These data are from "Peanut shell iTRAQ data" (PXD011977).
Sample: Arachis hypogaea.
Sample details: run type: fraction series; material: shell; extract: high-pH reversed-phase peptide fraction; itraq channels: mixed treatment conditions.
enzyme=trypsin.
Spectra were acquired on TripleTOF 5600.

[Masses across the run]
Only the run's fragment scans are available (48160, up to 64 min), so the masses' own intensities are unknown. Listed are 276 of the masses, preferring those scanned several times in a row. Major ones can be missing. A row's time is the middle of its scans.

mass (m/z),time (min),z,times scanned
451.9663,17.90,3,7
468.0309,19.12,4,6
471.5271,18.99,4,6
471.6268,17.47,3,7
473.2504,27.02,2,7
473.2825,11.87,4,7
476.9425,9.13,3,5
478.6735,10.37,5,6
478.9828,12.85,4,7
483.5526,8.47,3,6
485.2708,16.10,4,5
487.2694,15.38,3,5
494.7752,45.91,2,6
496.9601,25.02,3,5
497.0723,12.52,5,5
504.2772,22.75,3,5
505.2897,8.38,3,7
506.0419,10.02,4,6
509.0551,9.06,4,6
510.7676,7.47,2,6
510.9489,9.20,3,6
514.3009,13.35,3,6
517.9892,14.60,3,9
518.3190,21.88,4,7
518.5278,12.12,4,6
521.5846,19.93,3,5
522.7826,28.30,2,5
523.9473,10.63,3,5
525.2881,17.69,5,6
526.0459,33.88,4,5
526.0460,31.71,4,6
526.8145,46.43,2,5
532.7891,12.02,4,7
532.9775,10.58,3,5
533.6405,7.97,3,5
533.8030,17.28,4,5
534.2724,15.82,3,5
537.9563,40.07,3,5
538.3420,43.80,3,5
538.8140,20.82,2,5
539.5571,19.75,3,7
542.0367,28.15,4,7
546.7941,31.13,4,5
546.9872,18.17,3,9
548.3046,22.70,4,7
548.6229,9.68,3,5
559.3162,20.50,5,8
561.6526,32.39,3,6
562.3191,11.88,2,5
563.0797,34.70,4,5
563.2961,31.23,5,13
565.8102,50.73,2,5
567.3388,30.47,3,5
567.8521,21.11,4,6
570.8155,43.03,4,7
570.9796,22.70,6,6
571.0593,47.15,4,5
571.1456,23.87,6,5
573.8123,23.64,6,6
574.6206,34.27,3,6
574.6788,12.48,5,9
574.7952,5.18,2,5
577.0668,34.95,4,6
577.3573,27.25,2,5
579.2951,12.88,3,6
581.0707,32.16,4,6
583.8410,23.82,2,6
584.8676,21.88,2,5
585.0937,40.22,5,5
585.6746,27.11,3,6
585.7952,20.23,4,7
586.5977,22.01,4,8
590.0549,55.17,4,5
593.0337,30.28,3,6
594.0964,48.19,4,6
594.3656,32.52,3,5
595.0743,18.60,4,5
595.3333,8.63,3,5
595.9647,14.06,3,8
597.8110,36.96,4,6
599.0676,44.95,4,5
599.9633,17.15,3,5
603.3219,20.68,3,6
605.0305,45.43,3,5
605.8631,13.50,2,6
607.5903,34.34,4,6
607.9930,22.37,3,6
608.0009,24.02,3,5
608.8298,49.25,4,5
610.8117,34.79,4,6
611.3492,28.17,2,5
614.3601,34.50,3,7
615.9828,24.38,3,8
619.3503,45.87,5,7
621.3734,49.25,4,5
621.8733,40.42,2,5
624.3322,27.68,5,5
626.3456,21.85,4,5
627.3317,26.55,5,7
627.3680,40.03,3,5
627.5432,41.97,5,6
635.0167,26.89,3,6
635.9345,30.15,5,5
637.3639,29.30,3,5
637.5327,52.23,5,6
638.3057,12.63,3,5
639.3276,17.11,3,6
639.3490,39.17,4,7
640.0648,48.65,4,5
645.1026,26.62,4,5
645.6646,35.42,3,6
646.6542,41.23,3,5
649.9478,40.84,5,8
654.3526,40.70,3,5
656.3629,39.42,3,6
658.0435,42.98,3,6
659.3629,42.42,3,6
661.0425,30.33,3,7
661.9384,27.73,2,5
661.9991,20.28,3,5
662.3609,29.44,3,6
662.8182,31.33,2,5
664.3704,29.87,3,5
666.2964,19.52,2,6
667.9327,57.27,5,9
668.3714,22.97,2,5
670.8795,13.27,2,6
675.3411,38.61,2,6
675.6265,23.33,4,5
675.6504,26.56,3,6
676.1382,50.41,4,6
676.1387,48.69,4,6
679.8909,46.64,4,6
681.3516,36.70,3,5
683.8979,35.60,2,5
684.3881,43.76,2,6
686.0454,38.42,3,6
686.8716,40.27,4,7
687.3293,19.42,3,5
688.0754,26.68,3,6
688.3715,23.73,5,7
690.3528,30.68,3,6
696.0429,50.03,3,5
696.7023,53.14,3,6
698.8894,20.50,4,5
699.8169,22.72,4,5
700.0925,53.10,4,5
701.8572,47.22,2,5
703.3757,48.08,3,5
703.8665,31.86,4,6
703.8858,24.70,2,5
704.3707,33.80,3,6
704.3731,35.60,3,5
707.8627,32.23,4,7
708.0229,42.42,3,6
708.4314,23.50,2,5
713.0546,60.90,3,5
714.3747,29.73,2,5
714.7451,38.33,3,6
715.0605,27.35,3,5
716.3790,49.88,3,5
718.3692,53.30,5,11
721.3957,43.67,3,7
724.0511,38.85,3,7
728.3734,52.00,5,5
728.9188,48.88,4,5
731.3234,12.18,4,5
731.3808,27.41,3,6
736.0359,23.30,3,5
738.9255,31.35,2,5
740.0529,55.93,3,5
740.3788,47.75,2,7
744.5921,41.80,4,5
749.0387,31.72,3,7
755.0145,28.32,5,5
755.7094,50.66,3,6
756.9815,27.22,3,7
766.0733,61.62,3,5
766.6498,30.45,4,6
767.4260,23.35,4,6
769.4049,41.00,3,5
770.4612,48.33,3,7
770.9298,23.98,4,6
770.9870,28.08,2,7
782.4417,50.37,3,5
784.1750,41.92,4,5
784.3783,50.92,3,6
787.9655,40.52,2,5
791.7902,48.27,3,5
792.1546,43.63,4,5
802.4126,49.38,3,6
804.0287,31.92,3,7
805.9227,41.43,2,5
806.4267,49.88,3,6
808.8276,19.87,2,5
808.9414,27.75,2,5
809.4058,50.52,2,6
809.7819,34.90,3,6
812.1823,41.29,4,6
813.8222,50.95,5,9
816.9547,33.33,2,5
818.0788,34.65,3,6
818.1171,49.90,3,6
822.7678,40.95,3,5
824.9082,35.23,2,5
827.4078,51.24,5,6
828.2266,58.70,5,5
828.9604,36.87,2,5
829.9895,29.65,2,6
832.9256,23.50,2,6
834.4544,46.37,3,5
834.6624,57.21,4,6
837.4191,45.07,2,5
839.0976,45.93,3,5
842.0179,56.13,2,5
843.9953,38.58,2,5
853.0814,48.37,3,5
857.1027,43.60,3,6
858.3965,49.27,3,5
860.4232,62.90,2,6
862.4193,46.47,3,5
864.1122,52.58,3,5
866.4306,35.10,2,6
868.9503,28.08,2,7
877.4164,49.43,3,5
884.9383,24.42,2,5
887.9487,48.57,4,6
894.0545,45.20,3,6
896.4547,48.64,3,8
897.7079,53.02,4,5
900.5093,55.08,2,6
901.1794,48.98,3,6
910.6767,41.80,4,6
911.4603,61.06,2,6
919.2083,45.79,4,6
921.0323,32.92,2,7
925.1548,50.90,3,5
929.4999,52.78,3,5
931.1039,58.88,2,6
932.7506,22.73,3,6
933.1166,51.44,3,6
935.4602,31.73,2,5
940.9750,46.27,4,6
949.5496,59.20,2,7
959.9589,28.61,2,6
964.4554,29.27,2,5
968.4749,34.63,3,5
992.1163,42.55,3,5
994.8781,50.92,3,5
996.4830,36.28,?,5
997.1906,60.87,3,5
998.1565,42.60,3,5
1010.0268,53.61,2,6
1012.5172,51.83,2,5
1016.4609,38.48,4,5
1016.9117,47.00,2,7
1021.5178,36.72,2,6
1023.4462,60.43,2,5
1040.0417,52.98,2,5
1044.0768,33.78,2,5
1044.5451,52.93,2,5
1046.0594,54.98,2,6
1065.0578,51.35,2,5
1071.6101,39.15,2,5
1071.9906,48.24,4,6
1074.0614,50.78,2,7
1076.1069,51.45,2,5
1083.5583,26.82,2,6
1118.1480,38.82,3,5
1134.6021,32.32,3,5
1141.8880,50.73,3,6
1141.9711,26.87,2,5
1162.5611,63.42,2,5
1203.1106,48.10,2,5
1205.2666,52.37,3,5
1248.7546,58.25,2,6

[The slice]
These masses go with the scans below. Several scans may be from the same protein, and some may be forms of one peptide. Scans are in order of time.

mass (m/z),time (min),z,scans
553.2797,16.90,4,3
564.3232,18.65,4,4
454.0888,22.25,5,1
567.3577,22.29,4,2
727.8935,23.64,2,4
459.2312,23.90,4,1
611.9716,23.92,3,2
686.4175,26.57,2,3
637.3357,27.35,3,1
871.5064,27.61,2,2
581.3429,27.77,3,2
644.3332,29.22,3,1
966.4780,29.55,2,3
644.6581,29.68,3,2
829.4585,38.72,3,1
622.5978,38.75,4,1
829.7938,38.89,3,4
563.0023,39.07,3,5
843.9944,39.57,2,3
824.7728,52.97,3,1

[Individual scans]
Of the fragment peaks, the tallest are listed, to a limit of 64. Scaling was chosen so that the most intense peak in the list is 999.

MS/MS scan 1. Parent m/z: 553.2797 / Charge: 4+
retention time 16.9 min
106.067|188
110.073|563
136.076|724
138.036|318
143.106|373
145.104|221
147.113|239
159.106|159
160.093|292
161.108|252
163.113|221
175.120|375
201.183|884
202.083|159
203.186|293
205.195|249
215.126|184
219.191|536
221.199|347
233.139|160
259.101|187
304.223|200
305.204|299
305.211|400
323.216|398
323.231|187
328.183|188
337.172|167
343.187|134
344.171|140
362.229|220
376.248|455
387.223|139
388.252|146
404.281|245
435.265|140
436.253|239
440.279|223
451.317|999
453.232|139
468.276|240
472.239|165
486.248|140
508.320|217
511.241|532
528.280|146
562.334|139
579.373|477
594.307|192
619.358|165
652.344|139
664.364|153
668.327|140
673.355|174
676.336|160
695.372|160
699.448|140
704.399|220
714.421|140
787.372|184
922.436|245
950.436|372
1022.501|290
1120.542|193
Fragment annotation:
451.317  y1 +K(+304.21)
579.373  y2 +Q
376.248  b1 +(+304.21)-A
337.172  b3++ +HC(+57.02)
787.372  b4 +N
950.436  b5 +Y
511.241  b6++ +A
1120.542  b7 +V
110.073  immonium H
136.076  immonium Y
305.211  cleaved tag
Top hit: (+304.21)-AHC(+57.02)NYAVNSYFQK(+304.21) (prob. 0.99)

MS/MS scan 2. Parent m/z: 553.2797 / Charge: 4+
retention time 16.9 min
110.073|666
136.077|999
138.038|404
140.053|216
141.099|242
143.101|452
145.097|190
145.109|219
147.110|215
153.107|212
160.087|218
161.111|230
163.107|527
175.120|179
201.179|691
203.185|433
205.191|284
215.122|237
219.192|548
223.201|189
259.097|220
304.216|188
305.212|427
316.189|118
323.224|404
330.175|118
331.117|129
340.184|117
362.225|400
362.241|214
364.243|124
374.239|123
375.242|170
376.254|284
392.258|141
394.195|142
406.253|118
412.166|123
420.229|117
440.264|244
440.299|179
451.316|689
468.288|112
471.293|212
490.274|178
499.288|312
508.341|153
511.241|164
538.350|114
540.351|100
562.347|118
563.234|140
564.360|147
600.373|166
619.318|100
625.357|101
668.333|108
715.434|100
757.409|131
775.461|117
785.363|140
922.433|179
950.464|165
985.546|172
The same precursor as scan 1 and at about the same time. The peaks in common include that scan's b1, b6++ and y1.
Fragment annotation:
451.316  y1 +K(+304.21)
376.254  b1 +(+304.21)-A
394.195  b4++ +HC(+57.02)N
950.464  b5 +Y
511.241  b6++ +A
562.347  y2-NH3
110.073  immonium H
136.077  immonium Y
305.212  cleaved tag
Top hit: (+304.21)-AHC(+57.02)NYAVNSYFQK(+304.21) (prob. 0.90)

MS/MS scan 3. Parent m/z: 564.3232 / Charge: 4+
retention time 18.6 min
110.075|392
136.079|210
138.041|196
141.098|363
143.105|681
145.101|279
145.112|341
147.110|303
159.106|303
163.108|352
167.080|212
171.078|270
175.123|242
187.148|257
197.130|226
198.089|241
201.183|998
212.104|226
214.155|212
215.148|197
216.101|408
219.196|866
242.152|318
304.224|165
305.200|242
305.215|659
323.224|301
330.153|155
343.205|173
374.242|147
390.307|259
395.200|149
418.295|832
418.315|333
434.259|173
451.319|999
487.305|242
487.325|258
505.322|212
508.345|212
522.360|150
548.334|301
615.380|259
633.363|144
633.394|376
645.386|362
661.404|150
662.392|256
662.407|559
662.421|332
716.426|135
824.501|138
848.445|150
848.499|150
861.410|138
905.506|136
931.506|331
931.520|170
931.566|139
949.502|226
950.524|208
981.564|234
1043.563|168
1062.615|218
Fragment annotation:
451.319  y1 +K(+304.21)
662.407  y3 +PN
418.295  b1 +(+304.21)-I
505.322  b2 +S
633.394  b3 +Q
1062.615  b7
548.334  y2-NH3
645.386  y3-NH3
487.325  b2-H2O
615.380  b3-H2O
716.426  b4-H2O
931.520  b6-H2O
390.307  a1
305.215  cleaved tag
Top hit: (+304.21)-ISQTNTLQLTSTPNK(+304.21) (prob. 0.90)

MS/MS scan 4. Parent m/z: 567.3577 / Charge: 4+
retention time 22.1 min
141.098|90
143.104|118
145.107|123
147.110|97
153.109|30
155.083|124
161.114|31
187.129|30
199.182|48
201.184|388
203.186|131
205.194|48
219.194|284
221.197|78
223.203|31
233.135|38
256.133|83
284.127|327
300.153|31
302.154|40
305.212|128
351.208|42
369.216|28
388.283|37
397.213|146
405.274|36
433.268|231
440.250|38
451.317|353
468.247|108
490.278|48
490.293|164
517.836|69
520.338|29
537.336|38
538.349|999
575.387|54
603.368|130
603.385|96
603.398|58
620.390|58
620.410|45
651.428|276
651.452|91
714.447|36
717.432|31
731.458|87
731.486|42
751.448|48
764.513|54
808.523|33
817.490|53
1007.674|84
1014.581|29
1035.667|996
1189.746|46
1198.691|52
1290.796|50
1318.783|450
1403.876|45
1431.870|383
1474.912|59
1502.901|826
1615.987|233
Fragment annotation:
451.317  y1 +K(+304.21)
538.349  y2 +S
651.428  y3 +I
764.513  y4 +I
433.268  b1 +(+304.21)-Q
490.293  b2 +G
603.368  b3 +L
1035.667  b4 +K(+304.21)
1189.746  b6 +PG
1318.783  b7 +E
1431.870  b8 +L
1502.901  b9 +A
1615.987  b10 +I
520.338  y2-H2O
405.274  a1
1007.674  a4
1290.796  a7
1403.876  a8
1474.912  a9
300.153  int(GEL)
305.212  cleaved tag
Top hit: (+304.21)-QGLK(+304.21)PGELAIISK(+304.21) (prob. 0.99)

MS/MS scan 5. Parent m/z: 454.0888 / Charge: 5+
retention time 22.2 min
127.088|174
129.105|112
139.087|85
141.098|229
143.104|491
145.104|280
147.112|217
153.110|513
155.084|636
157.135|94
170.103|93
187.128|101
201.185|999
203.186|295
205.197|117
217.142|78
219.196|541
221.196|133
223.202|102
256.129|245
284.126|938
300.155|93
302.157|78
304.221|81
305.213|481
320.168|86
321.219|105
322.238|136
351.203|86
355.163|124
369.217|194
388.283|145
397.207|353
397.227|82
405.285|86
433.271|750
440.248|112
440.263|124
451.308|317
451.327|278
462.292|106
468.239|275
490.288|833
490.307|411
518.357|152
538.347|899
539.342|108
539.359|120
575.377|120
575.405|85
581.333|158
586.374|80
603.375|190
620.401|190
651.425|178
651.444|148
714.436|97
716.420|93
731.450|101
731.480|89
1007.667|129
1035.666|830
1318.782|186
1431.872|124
The same neutral mass as scan 4, at another charge and at about the same time. Shared peaks include that scan's b2, b3, b4, b7, b8, y1, y2 and y3.
Fragment annotation:
451.308  y1 +K(+304.21)
538.347  y2 +S
651.425  y3 +I
539.342  y7++
433.271  b1 +(+304.21)-Q
490.288  b2 +G
603.375  b3 +L
1035.666  b4 +K(+304.21)
1318.782  b7 +PGE
1431.872  b8 +L
586.374  b6-H2O++
462.292  a2
575.377  a3
300.155  int(GEL)
397.207  int(PGEL)
468.239  int(PGELA)
716.420  int(K(+304.21)PGE)
305.213  cleaved tag
Top hit: (+304.21)-QGLK(+304.21)PGELAIISK(+304.21) (prob. 0.99)

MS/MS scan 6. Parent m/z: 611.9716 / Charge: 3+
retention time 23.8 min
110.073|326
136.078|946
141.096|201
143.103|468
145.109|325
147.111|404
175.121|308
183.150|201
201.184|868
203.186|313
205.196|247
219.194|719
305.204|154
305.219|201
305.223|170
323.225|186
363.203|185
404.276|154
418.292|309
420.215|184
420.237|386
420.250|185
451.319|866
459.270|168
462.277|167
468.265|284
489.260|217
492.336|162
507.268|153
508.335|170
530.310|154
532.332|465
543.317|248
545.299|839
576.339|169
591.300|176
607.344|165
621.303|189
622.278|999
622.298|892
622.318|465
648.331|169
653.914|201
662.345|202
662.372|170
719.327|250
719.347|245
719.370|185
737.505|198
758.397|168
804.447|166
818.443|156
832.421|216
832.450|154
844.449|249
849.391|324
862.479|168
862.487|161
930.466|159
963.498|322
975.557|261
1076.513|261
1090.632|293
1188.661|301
Fragment annotation:
451.319  y1 +K(+304.21)
420.237  b1 +(+304.21)-D
507.268  b2 +S
622.298  b3 +D
719.347  b4 +P
832.450  b5 +L
1076.513  b7 +ED
489.260  b2-H2O
Top hit: (+304.21)-DSDPLEDFC(+57.02)K(+304.21) (prob. 0.99)

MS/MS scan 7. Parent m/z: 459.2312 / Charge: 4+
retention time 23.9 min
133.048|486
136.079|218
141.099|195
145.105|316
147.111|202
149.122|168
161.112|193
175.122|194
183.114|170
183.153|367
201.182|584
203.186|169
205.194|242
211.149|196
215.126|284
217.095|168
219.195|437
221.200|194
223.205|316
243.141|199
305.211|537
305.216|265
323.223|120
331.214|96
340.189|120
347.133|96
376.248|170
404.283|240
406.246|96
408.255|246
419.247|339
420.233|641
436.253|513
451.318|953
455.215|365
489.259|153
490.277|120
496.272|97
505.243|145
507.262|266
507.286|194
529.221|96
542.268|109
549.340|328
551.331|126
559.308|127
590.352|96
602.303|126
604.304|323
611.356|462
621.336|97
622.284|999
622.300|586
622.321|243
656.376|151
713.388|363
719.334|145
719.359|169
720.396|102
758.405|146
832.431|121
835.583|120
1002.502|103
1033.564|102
The same neutral mass as scan 6, at another charge and at about the same time. Shared peaks include that scan's b1, b2, b3, b4, b5 and y1.
Fragment annotation:
451.318  y1 +K(+304.21)
611.356  y2 +C(+57.02)
758.405  y3 +F
1002.502  y5 +ED
420.233  b1 +(+304.21)-D
507.262  b2 +S
622.300  b3 +D
719.359  b4 +P
832.431  b5 +L
489.259  b2-H2O
340.189  int(PLE)
455.215  int(DPLE)
305.211  cleaved tag
Top hit: (+304.21)-DSDPLEDFC(+57.02)K(+304.21) (prob. 0.99)

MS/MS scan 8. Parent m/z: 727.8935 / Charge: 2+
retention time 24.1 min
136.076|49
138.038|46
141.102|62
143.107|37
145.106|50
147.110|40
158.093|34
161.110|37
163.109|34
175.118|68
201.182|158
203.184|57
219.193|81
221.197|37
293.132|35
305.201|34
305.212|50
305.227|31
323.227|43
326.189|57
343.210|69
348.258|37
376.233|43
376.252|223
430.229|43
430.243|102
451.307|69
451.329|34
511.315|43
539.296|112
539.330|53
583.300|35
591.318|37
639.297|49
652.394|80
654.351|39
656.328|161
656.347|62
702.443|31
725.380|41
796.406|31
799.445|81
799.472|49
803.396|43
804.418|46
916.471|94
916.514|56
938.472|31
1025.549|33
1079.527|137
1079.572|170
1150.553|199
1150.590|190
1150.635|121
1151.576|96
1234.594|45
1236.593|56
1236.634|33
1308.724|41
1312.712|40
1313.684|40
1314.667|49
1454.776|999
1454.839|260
Fragment annotation:
175.118  y1 +R
343.210  y3 +PA
430.243  y4 +S
656.328  y6 +PE
803.396  y7 +F
916.471  y8 +L
1079.572  y9 +Y
376.252  b1 +(+304.21)-A
652.394  b3 +YL
799.472  b4 +F
1025.549  b6 +PE
158.093  y1-NH3
348.258  a1
511.315  a2
136.076  immonium Y
305.212  cleaved tag
Top hit: (+304.21)-AYLFPESPAR (prob. 0.99)

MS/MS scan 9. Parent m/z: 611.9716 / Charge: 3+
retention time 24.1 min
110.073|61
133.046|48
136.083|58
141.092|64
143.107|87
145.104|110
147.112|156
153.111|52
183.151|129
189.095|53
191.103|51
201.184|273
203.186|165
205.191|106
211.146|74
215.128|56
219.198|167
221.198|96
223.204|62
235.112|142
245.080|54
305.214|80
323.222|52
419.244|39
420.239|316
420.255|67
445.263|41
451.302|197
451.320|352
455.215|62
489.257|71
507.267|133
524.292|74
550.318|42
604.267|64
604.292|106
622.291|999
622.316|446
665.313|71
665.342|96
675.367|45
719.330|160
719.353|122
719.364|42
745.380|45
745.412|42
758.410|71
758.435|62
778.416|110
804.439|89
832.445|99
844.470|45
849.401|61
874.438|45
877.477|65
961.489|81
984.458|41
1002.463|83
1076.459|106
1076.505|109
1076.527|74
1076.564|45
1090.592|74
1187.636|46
The same precursor as scan 6 and at about the same time. Recurring here: scan 6's b1, b2, b3, b4, b5, b7 and y1.
Fragment annotation:
451.320  y1 +K(+304.21)
758.410  y3 +FC(+57.02)
420.239  b1 +(+304.21)-D
507.267  b2 +S
622.291  b3 +D
719.353  b4 +P
832.445  b5 +L
961.489  b6 +E
1076.505  b7 +D
984.458  y5-H2O
489.257  b2-H2O
604.292  b3-H2O
804.439  a5
455.215  int(DPLE)
305.214  cleaved tag
Top hit: (+304.21)-DSDPLEDFC(+57.02)K(+304.21) (prob. 0.99)

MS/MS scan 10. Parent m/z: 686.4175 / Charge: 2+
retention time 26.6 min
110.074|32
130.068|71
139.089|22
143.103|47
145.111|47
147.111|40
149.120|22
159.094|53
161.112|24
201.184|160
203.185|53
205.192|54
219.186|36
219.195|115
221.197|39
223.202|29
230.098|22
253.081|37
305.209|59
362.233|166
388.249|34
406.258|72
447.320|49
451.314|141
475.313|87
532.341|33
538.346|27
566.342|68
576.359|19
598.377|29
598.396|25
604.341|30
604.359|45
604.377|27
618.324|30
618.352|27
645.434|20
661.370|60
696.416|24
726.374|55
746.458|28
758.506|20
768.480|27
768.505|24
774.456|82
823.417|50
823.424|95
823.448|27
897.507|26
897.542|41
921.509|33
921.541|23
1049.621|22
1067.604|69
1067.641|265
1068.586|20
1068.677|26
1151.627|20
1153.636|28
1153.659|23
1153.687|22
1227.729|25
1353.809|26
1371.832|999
Fragment annotation:
451.314  y1 +K(+304.21)
598.396  y2 +F
768.480  y4 +GL
897.542  y5 +E
362.233  b1 +(+304.21)-G
475.313  b2 +I
604.359  b3 +E
661.370  b4 +G
774.456  b5 +L
921.541  b6 +F
447.320  a2
576.359  a3
1371.832  parent
305.209  cleaved tag
Top hit: (+304.21)-GIEGLFK(+304.21) (prob. 0.99)

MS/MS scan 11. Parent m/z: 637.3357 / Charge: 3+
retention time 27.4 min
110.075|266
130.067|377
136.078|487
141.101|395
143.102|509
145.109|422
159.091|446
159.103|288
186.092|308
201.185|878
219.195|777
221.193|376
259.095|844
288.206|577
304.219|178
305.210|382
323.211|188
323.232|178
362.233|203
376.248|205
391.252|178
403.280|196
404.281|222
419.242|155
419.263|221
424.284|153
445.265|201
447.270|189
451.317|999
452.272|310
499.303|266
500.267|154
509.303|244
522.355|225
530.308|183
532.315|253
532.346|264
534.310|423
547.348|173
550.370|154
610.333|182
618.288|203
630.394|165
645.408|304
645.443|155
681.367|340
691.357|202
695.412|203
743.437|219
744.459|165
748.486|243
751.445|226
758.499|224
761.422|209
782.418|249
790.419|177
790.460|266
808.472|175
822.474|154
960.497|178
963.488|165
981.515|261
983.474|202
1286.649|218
Fragment annotation: -
Top hit: unknown

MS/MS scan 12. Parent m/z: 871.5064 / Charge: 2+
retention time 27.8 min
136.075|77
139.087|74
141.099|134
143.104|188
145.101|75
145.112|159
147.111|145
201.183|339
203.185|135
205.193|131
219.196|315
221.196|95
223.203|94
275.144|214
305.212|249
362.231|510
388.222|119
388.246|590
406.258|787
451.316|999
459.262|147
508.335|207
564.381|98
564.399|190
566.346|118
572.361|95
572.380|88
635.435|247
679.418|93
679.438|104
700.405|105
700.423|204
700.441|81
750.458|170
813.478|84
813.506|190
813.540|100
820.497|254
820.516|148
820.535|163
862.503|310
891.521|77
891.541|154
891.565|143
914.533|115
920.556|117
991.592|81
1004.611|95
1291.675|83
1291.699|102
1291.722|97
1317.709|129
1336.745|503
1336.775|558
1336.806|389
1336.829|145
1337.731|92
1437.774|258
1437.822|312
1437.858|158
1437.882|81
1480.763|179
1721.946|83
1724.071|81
Fragment annotation:
451.316  y1 +K(+304.21)
566.346  y2 +D
679.438  y3 +L
750.458  y4 +A
920.556  y6 +GL
991.592  y7 +A
1336.775  y10 +PFT
406.258  b1 +(+304.21)-T
1291.722  b10
862.503  parent-H2O++
305.212  cleaved tag
Top hit: (+304.21)-TPFTAGLALDK(+304.21) (prob. 0.99)

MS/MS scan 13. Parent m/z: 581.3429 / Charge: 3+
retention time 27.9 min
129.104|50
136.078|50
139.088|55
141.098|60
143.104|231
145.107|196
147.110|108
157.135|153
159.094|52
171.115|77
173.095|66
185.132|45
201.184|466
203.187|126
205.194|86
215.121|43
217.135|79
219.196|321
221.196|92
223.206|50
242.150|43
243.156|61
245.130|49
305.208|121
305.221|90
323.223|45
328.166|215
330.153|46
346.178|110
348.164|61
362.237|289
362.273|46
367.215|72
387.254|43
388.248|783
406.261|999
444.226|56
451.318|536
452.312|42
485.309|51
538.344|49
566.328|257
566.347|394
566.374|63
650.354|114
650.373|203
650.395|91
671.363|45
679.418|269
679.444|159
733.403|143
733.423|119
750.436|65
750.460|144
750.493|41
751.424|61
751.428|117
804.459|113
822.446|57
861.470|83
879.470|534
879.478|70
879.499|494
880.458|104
Same neutral mass as scan 12, in a different charge state and at about the same time. Recurring here: that scan's b1, y1, y2 and y4.
Fragment annotation:
451.318  y1 +K(+304.21)
566.347  y2 +D
679.418  y3 +L
750.460  y4 +A
406.261  b1 +(+304.21)-T
650.373  b3 +PF
751.428  b4 +T
822.446  b5 +A
879.478  b6 +G
367.215  y4-NH3++
485.309  b2-H2O
733.423  b4-H2O
804.459  b5-H2O
861.470  b6-H2O
242.150  int(AGL)
Top hit: (+304.21)-TPFTAGLALDK(+304.21) (prob. 0.99)

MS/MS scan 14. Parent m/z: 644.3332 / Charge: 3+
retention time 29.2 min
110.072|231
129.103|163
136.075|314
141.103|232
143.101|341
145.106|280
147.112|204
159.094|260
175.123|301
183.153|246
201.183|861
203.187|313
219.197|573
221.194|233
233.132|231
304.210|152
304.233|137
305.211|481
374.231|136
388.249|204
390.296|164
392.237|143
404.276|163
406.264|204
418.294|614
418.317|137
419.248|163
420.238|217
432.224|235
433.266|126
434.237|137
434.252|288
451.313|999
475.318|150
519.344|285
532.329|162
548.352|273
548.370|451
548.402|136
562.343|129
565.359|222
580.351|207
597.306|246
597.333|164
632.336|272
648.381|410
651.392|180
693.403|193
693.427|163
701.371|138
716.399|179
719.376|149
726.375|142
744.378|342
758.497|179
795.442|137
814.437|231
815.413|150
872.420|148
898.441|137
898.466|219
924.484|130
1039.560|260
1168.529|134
Fragment annotation:
432.224  y3 +QER
632.336  y5 +SI
719.376  y6 +S
418.294  b1 +(+304.21)-I
565.359  b2 +F
693.427  b3 +Q
701.371  y6-H2O
815.413  y7-H2O
390.296  a1
305.211  cleaved tag
Top hit: (+304.21)-IFQFNGSNSSIQER (prob. 0.90)

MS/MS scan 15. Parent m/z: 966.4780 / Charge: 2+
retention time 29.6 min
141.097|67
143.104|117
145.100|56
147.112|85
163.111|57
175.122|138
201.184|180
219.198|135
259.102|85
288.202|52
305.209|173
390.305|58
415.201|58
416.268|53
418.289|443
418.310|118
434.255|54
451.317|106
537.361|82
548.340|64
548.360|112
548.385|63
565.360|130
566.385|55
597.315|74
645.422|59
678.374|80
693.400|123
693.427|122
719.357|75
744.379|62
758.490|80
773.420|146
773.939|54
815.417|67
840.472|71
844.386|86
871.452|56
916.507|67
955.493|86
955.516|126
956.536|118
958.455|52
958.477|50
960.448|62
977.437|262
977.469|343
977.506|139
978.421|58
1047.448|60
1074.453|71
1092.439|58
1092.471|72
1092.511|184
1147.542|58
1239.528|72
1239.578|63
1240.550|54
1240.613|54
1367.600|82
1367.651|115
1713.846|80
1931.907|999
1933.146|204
Against scan 14, the neutral mass is about 0.96 Da heavier. Recurring here: that scan's b1, b2 and b3.
Fragment annotation:
175.122  y1 +R
719.357  y6
977.469  y9 +GSN
1092.511  y10 +N(+0.98)
1239.578  y11 +F
1367.600  y12 +Q
418.289  b1 +(+304.21)-I
565.360  b2 +F
693.427  b3 +Q
955.516  b5 +FN(+0.98)
415.201  y3-NH3
815.417  y7-H2O
960.448  y9-NH3
390.305  a1
537.361  a2
259.102  int(GSN)
Top hit: (+304.21)-IFQFN(+0.98)GSNSSIQER (prob. 0.99)

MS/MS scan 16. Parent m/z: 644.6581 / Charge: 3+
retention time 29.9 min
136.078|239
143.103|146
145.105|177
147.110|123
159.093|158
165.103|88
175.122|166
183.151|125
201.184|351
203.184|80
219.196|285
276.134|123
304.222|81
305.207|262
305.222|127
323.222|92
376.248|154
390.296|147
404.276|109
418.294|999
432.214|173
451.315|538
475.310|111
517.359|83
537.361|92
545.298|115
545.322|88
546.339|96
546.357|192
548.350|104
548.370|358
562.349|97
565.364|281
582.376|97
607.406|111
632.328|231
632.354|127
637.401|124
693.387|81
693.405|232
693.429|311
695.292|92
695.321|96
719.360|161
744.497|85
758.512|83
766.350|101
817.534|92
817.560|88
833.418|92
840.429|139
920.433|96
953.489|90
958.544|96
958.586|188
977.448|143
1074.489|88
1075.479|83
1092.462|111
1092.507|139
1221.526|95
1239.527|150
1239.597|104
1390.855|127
Same neutral mass as scan 15, at another charge and at about the same time. Recurring here: that scan's b1, b2, b3, y1, y6, y9 and y10.
Fragment annotation:
175.122  y1 +R
432.214  y3 +QE
545.298  y4 +I
632.328  y5 +S
719.360  y6 +S
833.418  y7 +N
920.433  y8 +S
977.448  y9 +G
1092.507  y10 +N(+0.98)
1239.527  y11 +F
418.294  b1 +(+304.21)-I
565.364  b2 +F
693.429  b3 +Q
1074.489  y10-H2O
1075.479  y10-NH3
1221.526  y11-H2O
390.296  a1
537.361  a2
Top hit: (+304.21)-IFQFN(+0.98)GSNSSIQER (prob. 0.65); (+304.21)-IFQFNGSNSSIQER picked at isotope +1 (prob. 0.30)

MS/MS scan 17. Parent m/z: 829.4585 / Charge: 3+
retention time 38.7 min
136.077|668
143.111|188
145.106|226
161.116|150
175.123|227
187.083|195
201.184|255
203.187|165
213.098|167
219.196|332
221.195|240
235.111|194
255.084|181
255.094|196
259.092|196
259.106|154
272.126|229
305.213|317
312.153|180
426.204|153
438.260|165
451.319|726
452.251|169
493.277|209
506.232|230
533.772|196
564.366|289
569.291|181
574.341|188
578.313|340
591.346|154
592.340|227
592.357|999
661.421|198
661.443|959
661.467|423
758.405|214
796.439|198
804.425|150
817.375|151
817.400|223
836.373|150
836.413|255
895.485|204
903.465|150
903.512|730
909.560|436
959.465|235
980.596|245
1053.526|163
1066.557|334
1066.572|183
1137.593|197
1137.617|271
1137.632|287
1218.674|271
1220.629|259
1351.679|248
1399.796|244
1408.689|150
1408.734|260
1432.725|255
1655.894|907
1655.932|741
Fragment annotation:
451.319  y1 +K(+304.21)
661.443  y3 +PL
909.560  y5 +TF
980.596  y6 +A
493.277  b2 +(+304.21)-TS
592.357  b3 +V
574.341  b3-H2O
1218.674  b9-NH3
564.366  a3
136.077  immonium Y
Top hit: (+304.21)-TSVPNVYAVGDVATFPLK(+304.21) (prob. 0.90)

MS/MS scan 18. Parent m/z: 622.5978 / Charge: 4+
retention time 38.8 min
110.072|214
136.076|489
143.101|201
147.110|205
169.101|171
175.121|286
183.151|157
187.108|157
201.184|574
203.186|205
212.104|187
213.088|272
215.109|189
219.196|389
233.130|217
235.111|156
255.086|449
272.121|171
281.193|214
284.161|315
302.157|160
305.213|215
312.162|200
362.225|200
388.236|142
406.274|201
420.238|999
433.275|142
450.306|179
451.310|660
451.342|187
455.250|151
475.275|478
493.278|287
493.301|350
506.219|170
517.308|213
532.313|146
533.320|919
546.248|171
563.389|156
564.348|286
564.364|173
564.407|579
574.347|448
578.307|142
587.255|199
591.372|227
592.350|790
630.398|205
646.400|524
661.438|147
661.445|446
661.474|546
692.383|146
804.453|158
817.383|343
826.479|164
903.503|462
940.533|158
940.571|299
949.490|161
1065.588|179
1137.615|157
Against scan 17, this peptide measures about 1.01 Da heavier. The peaks in common include that scan's b3, y1 and y3.
Fragment annotation:
451.310  y1 +K(+304.21)
564.407  y2 +L
661.445  y3 +P
493.301  b2 +(+304.21)-TS
592.350  b3 +V
804.453  b5 +PN(+0.98)
903.503  b6 +V
1137.615  b8 +YA
475.275  b2-H2O
574.347  b3-H2O
564.364  a3
284.161  int(SVP)
136.076  immonium Y
305.213  cleaved tag
Top hit: (+304.21)-TSVPN(+0.98)VYAVGDVATFPLK(+304.21) (prob. 0.85); another sequence or form (prob. 0.15)

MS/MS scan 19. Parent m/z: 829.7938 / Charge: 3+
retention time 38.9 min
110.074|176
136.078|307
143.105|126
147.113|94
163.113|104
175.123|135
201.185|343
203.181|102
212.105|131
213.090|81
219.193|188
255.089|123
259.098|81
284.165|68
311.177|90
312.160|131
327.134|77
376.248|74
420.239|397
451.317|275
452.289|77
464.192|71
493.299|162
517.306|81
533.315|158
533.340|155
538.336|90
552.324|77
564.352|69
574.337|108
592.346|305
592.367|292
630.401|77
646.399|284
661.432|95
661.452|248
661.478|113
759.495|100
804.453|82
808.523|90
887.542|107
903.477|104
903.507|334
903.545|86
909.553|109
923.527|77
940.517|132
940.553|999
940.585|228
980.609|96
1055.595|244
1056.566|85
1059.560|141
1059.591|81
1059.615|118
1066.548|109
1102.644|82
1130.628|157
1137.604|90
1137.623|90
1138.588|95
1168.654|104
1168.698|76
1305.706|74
The same neutral mass as scan 18, in a different charge state and at about the same time. Recurring here: scan 18's b2, b5, b6, b8, y1 and y3.
Fragment annotation:
451.317  y1 +K(+304.21)
661.452  y3 +PL
808.523  y4 +F
980.609  y6 +AT
493.299  b2 +(+304.21)-TS
592.367  b3 +V
804.453  b5 +PN(+0.98)
903.507  b6 +V
1137.604  b8 +YA
136.078  immonium Y
Top hit: (+304.21)-TSVPN(+0.98)VYAVGDVATFPLK(+304.21) (prob. 0.95)

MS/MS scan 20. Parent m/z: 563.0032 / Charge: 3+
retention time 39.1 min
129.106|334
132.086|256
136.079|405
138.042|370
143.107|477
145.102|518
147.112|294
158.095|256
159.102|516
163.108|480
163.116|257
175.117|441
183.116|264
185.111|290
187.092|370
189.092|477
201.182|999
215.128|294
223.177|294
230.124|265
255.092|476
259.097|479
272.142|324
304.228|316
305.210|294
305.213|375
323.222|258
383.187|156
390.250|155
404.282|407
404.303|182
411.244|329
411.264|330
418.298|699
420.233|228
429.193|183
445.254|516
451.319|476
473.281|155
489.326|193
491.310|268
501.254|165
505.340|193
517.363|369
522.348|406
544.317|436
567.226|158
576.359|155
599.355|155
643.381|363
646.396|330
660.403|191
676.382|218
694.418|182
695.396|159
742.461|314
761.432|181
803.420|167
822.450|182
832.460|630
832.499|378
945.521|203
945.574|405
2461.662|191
Fragment annotation:
175.117  y1 +R
445.254  y5
544.317  y6 +V
643.381  y7 +V
742.461  y8 +V
404.282  b1 +(+304.21)-V
517.363  b2 +L
646.396  b3 +E
832.460  b5 +AD
945.574  b6 +I
158.095  y1-NH3
429.193  int(LEAD)
305.210  cleaved tag
Top hit: (+304.21)-VLEADIVVVGVGGR (prob. 0.98)

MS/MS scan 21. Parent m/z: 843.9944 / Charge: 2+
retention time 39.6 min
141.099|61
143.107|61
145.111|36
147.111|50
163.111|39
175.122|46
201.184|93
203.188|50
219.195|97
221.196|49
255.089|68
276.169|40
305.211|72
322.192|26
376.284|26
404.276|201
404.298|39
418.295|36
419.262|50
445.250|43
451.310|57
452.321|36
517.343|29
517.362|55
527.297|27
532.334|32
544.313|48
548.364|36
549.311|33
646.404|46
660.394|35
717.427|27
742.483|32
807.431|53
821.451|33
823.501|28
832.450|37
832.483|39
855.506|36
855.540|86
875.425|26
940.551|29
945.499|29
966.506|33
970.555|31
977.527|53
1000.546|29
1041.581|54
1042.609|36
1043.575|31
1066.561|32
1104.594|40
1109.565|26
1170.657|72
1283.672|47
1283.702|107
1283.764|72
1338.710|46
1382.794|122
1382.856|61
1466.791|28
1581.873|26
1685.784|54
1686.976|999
Same neutral mass as scan 20, in a different charge state. Shared peaks include that scan's b1, b2, b3, y1, y5 and y6.
Fragment annotation:
175.122  y1 +R
445.250  y5
544.313  y6 +V
322.192  y7++ +V
855.540  y9 +IV
970.555  y10 +D
1041.581  y11 +A
1170.657  y12 +E
1283.702  y13 +L
404.276  b1 +(+304.21)-V
517.362  b2 +L
646.404  b3 +E
832.483  b5 +AD
527.297  y6-NH3
376.284  a1
305.211  cleaved tag
Top hit: (+304.21)-VLEADIVVVGVGGR (prob. 0.99)

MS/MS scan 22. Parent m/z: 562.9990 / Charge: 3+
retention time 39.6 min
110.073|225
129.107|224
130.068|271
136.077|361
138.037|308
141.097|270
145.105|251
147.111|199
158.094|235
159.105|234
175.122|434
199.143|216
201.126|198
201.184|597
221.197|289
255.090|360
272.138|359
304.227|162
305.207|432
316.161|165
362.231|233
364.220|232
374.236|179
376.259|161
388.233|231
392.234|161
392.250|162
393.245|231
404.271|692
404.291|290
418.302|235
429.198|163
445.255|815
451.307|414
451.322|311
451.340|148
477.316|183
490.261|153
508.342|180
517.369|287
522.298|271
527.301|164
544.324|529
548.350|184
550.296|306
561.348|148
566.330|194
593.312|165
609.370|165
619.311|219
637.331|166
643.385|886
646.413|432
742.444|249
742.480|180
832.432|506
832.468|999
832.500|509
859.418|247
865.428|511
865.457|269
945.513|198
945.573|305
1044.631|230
Same neutral mass as scan 21, at another charge and at about the same time. Recurring here: that scan's b2, b3, y1, y5 and y6.
Fragment annotation:
175.122  y1 +R
388.233  y4 +VGG
445.255  y5 +G
544.324  y6 +V
517.369  b2 +(+304.21)-VL
646.413  b3 +E
1044.631  b7
158.094  y1-NH3
272.138  y3-NH3
527.301  y6-NH3
429.198  int(LEAD)
Top hit: (+304.21)-VLEADIVVVGVGGR (prob. 0.99)

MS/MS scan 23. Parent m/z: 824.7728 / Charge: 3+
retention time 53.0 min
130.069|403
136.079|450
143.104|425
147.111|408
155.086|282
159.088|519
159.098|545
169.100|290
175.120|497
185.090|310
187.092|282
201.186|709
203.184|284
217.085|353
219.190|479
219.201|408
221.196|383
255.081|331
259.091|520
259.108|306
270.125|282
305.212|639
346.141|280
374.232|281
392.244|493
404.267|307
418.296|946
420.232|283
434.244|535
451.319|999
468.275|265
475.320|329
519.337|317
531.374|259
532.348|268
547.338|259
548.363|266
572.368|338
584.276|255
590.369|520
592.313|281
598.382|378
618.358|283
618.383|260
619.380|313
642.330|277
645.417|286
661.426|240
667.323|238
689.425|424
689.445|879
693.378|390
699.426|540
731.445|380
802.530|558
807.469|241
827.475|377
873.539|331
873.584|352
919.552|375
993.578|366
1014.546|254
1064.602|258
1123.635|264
Fragment annotation:
451.319  y1 +K(+304.21)
598.382  y2 +F
699.426  y3 +T
827.475  y5 +GA
418.296  b1 +(+304.21)-I
519.337  b2 +T
590.369  b3 +A
689.445  b4 +V
802.530  b5 +L
873.584  b6 +A
572.368  b3-H2O
159.088  immonium W
305.212  cleaved tag
Top hit: (+304.21)-ITAVLANEDDIWGATFK(+304.21) (prob. 0.90)

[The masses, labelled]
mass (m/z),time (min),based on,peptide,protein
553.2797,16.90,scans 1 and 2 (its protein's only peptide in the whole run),(+304.21)-AHC(+57.02)NYAVNSYFQK(+304.21),X8 domain-containing protein (A0A445EJJ4) (rests on one peptide)
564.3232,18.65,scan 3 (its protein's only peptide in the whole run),(+304.21)-ISQTNTLQLTSTPNK(+304.21),Alpha-methyl-mannoside-specific lectin (A0A444XTG3) (rests on one peptide)
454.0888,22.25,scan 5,(+304.21)-QGLK(+304.21)PGELAIISK(+304.21),monodehydroascorbate reductase (NADH) (A0A445E7N6)
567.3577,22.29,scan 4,(+304.21)-QGLK(+304.21)PGELAIISK(+304.21),monodehydroascorbate reductase (NADH) (A0A445E7N6)
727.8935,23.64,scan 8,(+304.21)-AYLFPESPAR,monodehydroascorbate reductase (NADH) (A0A445E7N6)
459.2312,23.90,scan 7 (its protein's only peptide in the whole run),(+304.21)-DSDPLEDFC(+57.02)K(+304.21),CP12 domain-containing protein (A0A445CMN8) (rests on one peptide)
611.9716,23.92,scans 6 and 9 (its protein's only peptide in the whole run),(+304.21)-DSDPLEDFC(+57.02)K(+304.21),CP12 domain-containing protein (A0A445CMN8) (rests on one peptide)
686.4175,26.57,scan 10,(+304.21)-GIEGLFK(+304.21),Dihydrolipoyl dehydrogenase (A0A445AW73)
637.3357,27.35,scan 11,unknown,-
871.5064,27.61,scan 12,(+304.21)-TPFTAGLALDK(+304.21),Dihydrolipoyl dehydrogenase (A0A445AW73)
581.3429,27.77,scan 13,(+304.21)-TPFTAGLALDK(+304.21),Dihydrolipoyl dehydrogenase (A0A445AW73)
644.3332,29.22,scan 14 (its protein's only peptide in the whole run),(+304.21)-IFQFNGSNSSIQER,HP domain-containing protein (A0A445DHP5) (rests on one peptide)
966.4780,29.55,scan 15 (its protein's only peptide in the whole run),(+304.21)-IFQFN(+0.98)GSNSSIQER,HP domain-containing protein (A0A445DHP5) (rests on one peptide)
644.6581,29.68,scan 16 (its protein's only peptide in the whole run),(+304.21)-IFQFN(+0.98)GSNSSIQER (uncertain),HP domain-containing protein (A0A445DHP5) (rests on one peptide)
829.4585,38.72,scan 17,(+304.21)-TSVPNVYAVGDVATFPLK(+304.21),monodehydroascorbate reductase (NADH) (A0A445E7N6)
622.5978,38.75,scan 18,(+304.21)-TSVPN(+0.98)VYAVGDVATFPLK(+304.21),monodehydroascorbate reductase (NADH) (A0A445E7N6)
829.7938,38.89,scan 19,(+304.21)-TSVPN(+0.98)VYAVGDVATFPLK(+304.21),monodehydroascorbate reductase (NADH) (A0A445E7N6)
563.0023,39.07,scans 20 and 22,(+304.21)-VLEADIVVVGVGGR,monodehydroascorbate reductase (NADH) (A0A445E7N6)
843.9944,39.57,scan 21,(+304.21)-VLEADIVVVGVGGR,monodehydroascorbate reductase (NADH) (A0A445E7N6)
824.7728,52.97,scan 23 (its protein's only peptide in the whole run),(+304.21)-ITAVLANEDDIWGATFK(+304.21),DUF3700 domain-containing protein (A0A445ELF9) (rests on one peptide)

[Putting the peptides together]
- Scans 4, 5, 8, 17, 18, 19, 20, 21 and 22: 4 peptides of monodehydroascorbate reductase (NADH) (Ahy_A02g005596, A0A445E7N6). These scans cover residues 26-38, 52-61, 248-261 and 286-303 of its 433 residues.
- Scans 10, 12 and 13: 2 peptides of Dihydrolipoyl dehydrogenase (Ahy_B01g055422, A0A445AW73). These scans cover residues 140-146 and 317-327 of its 509 residues.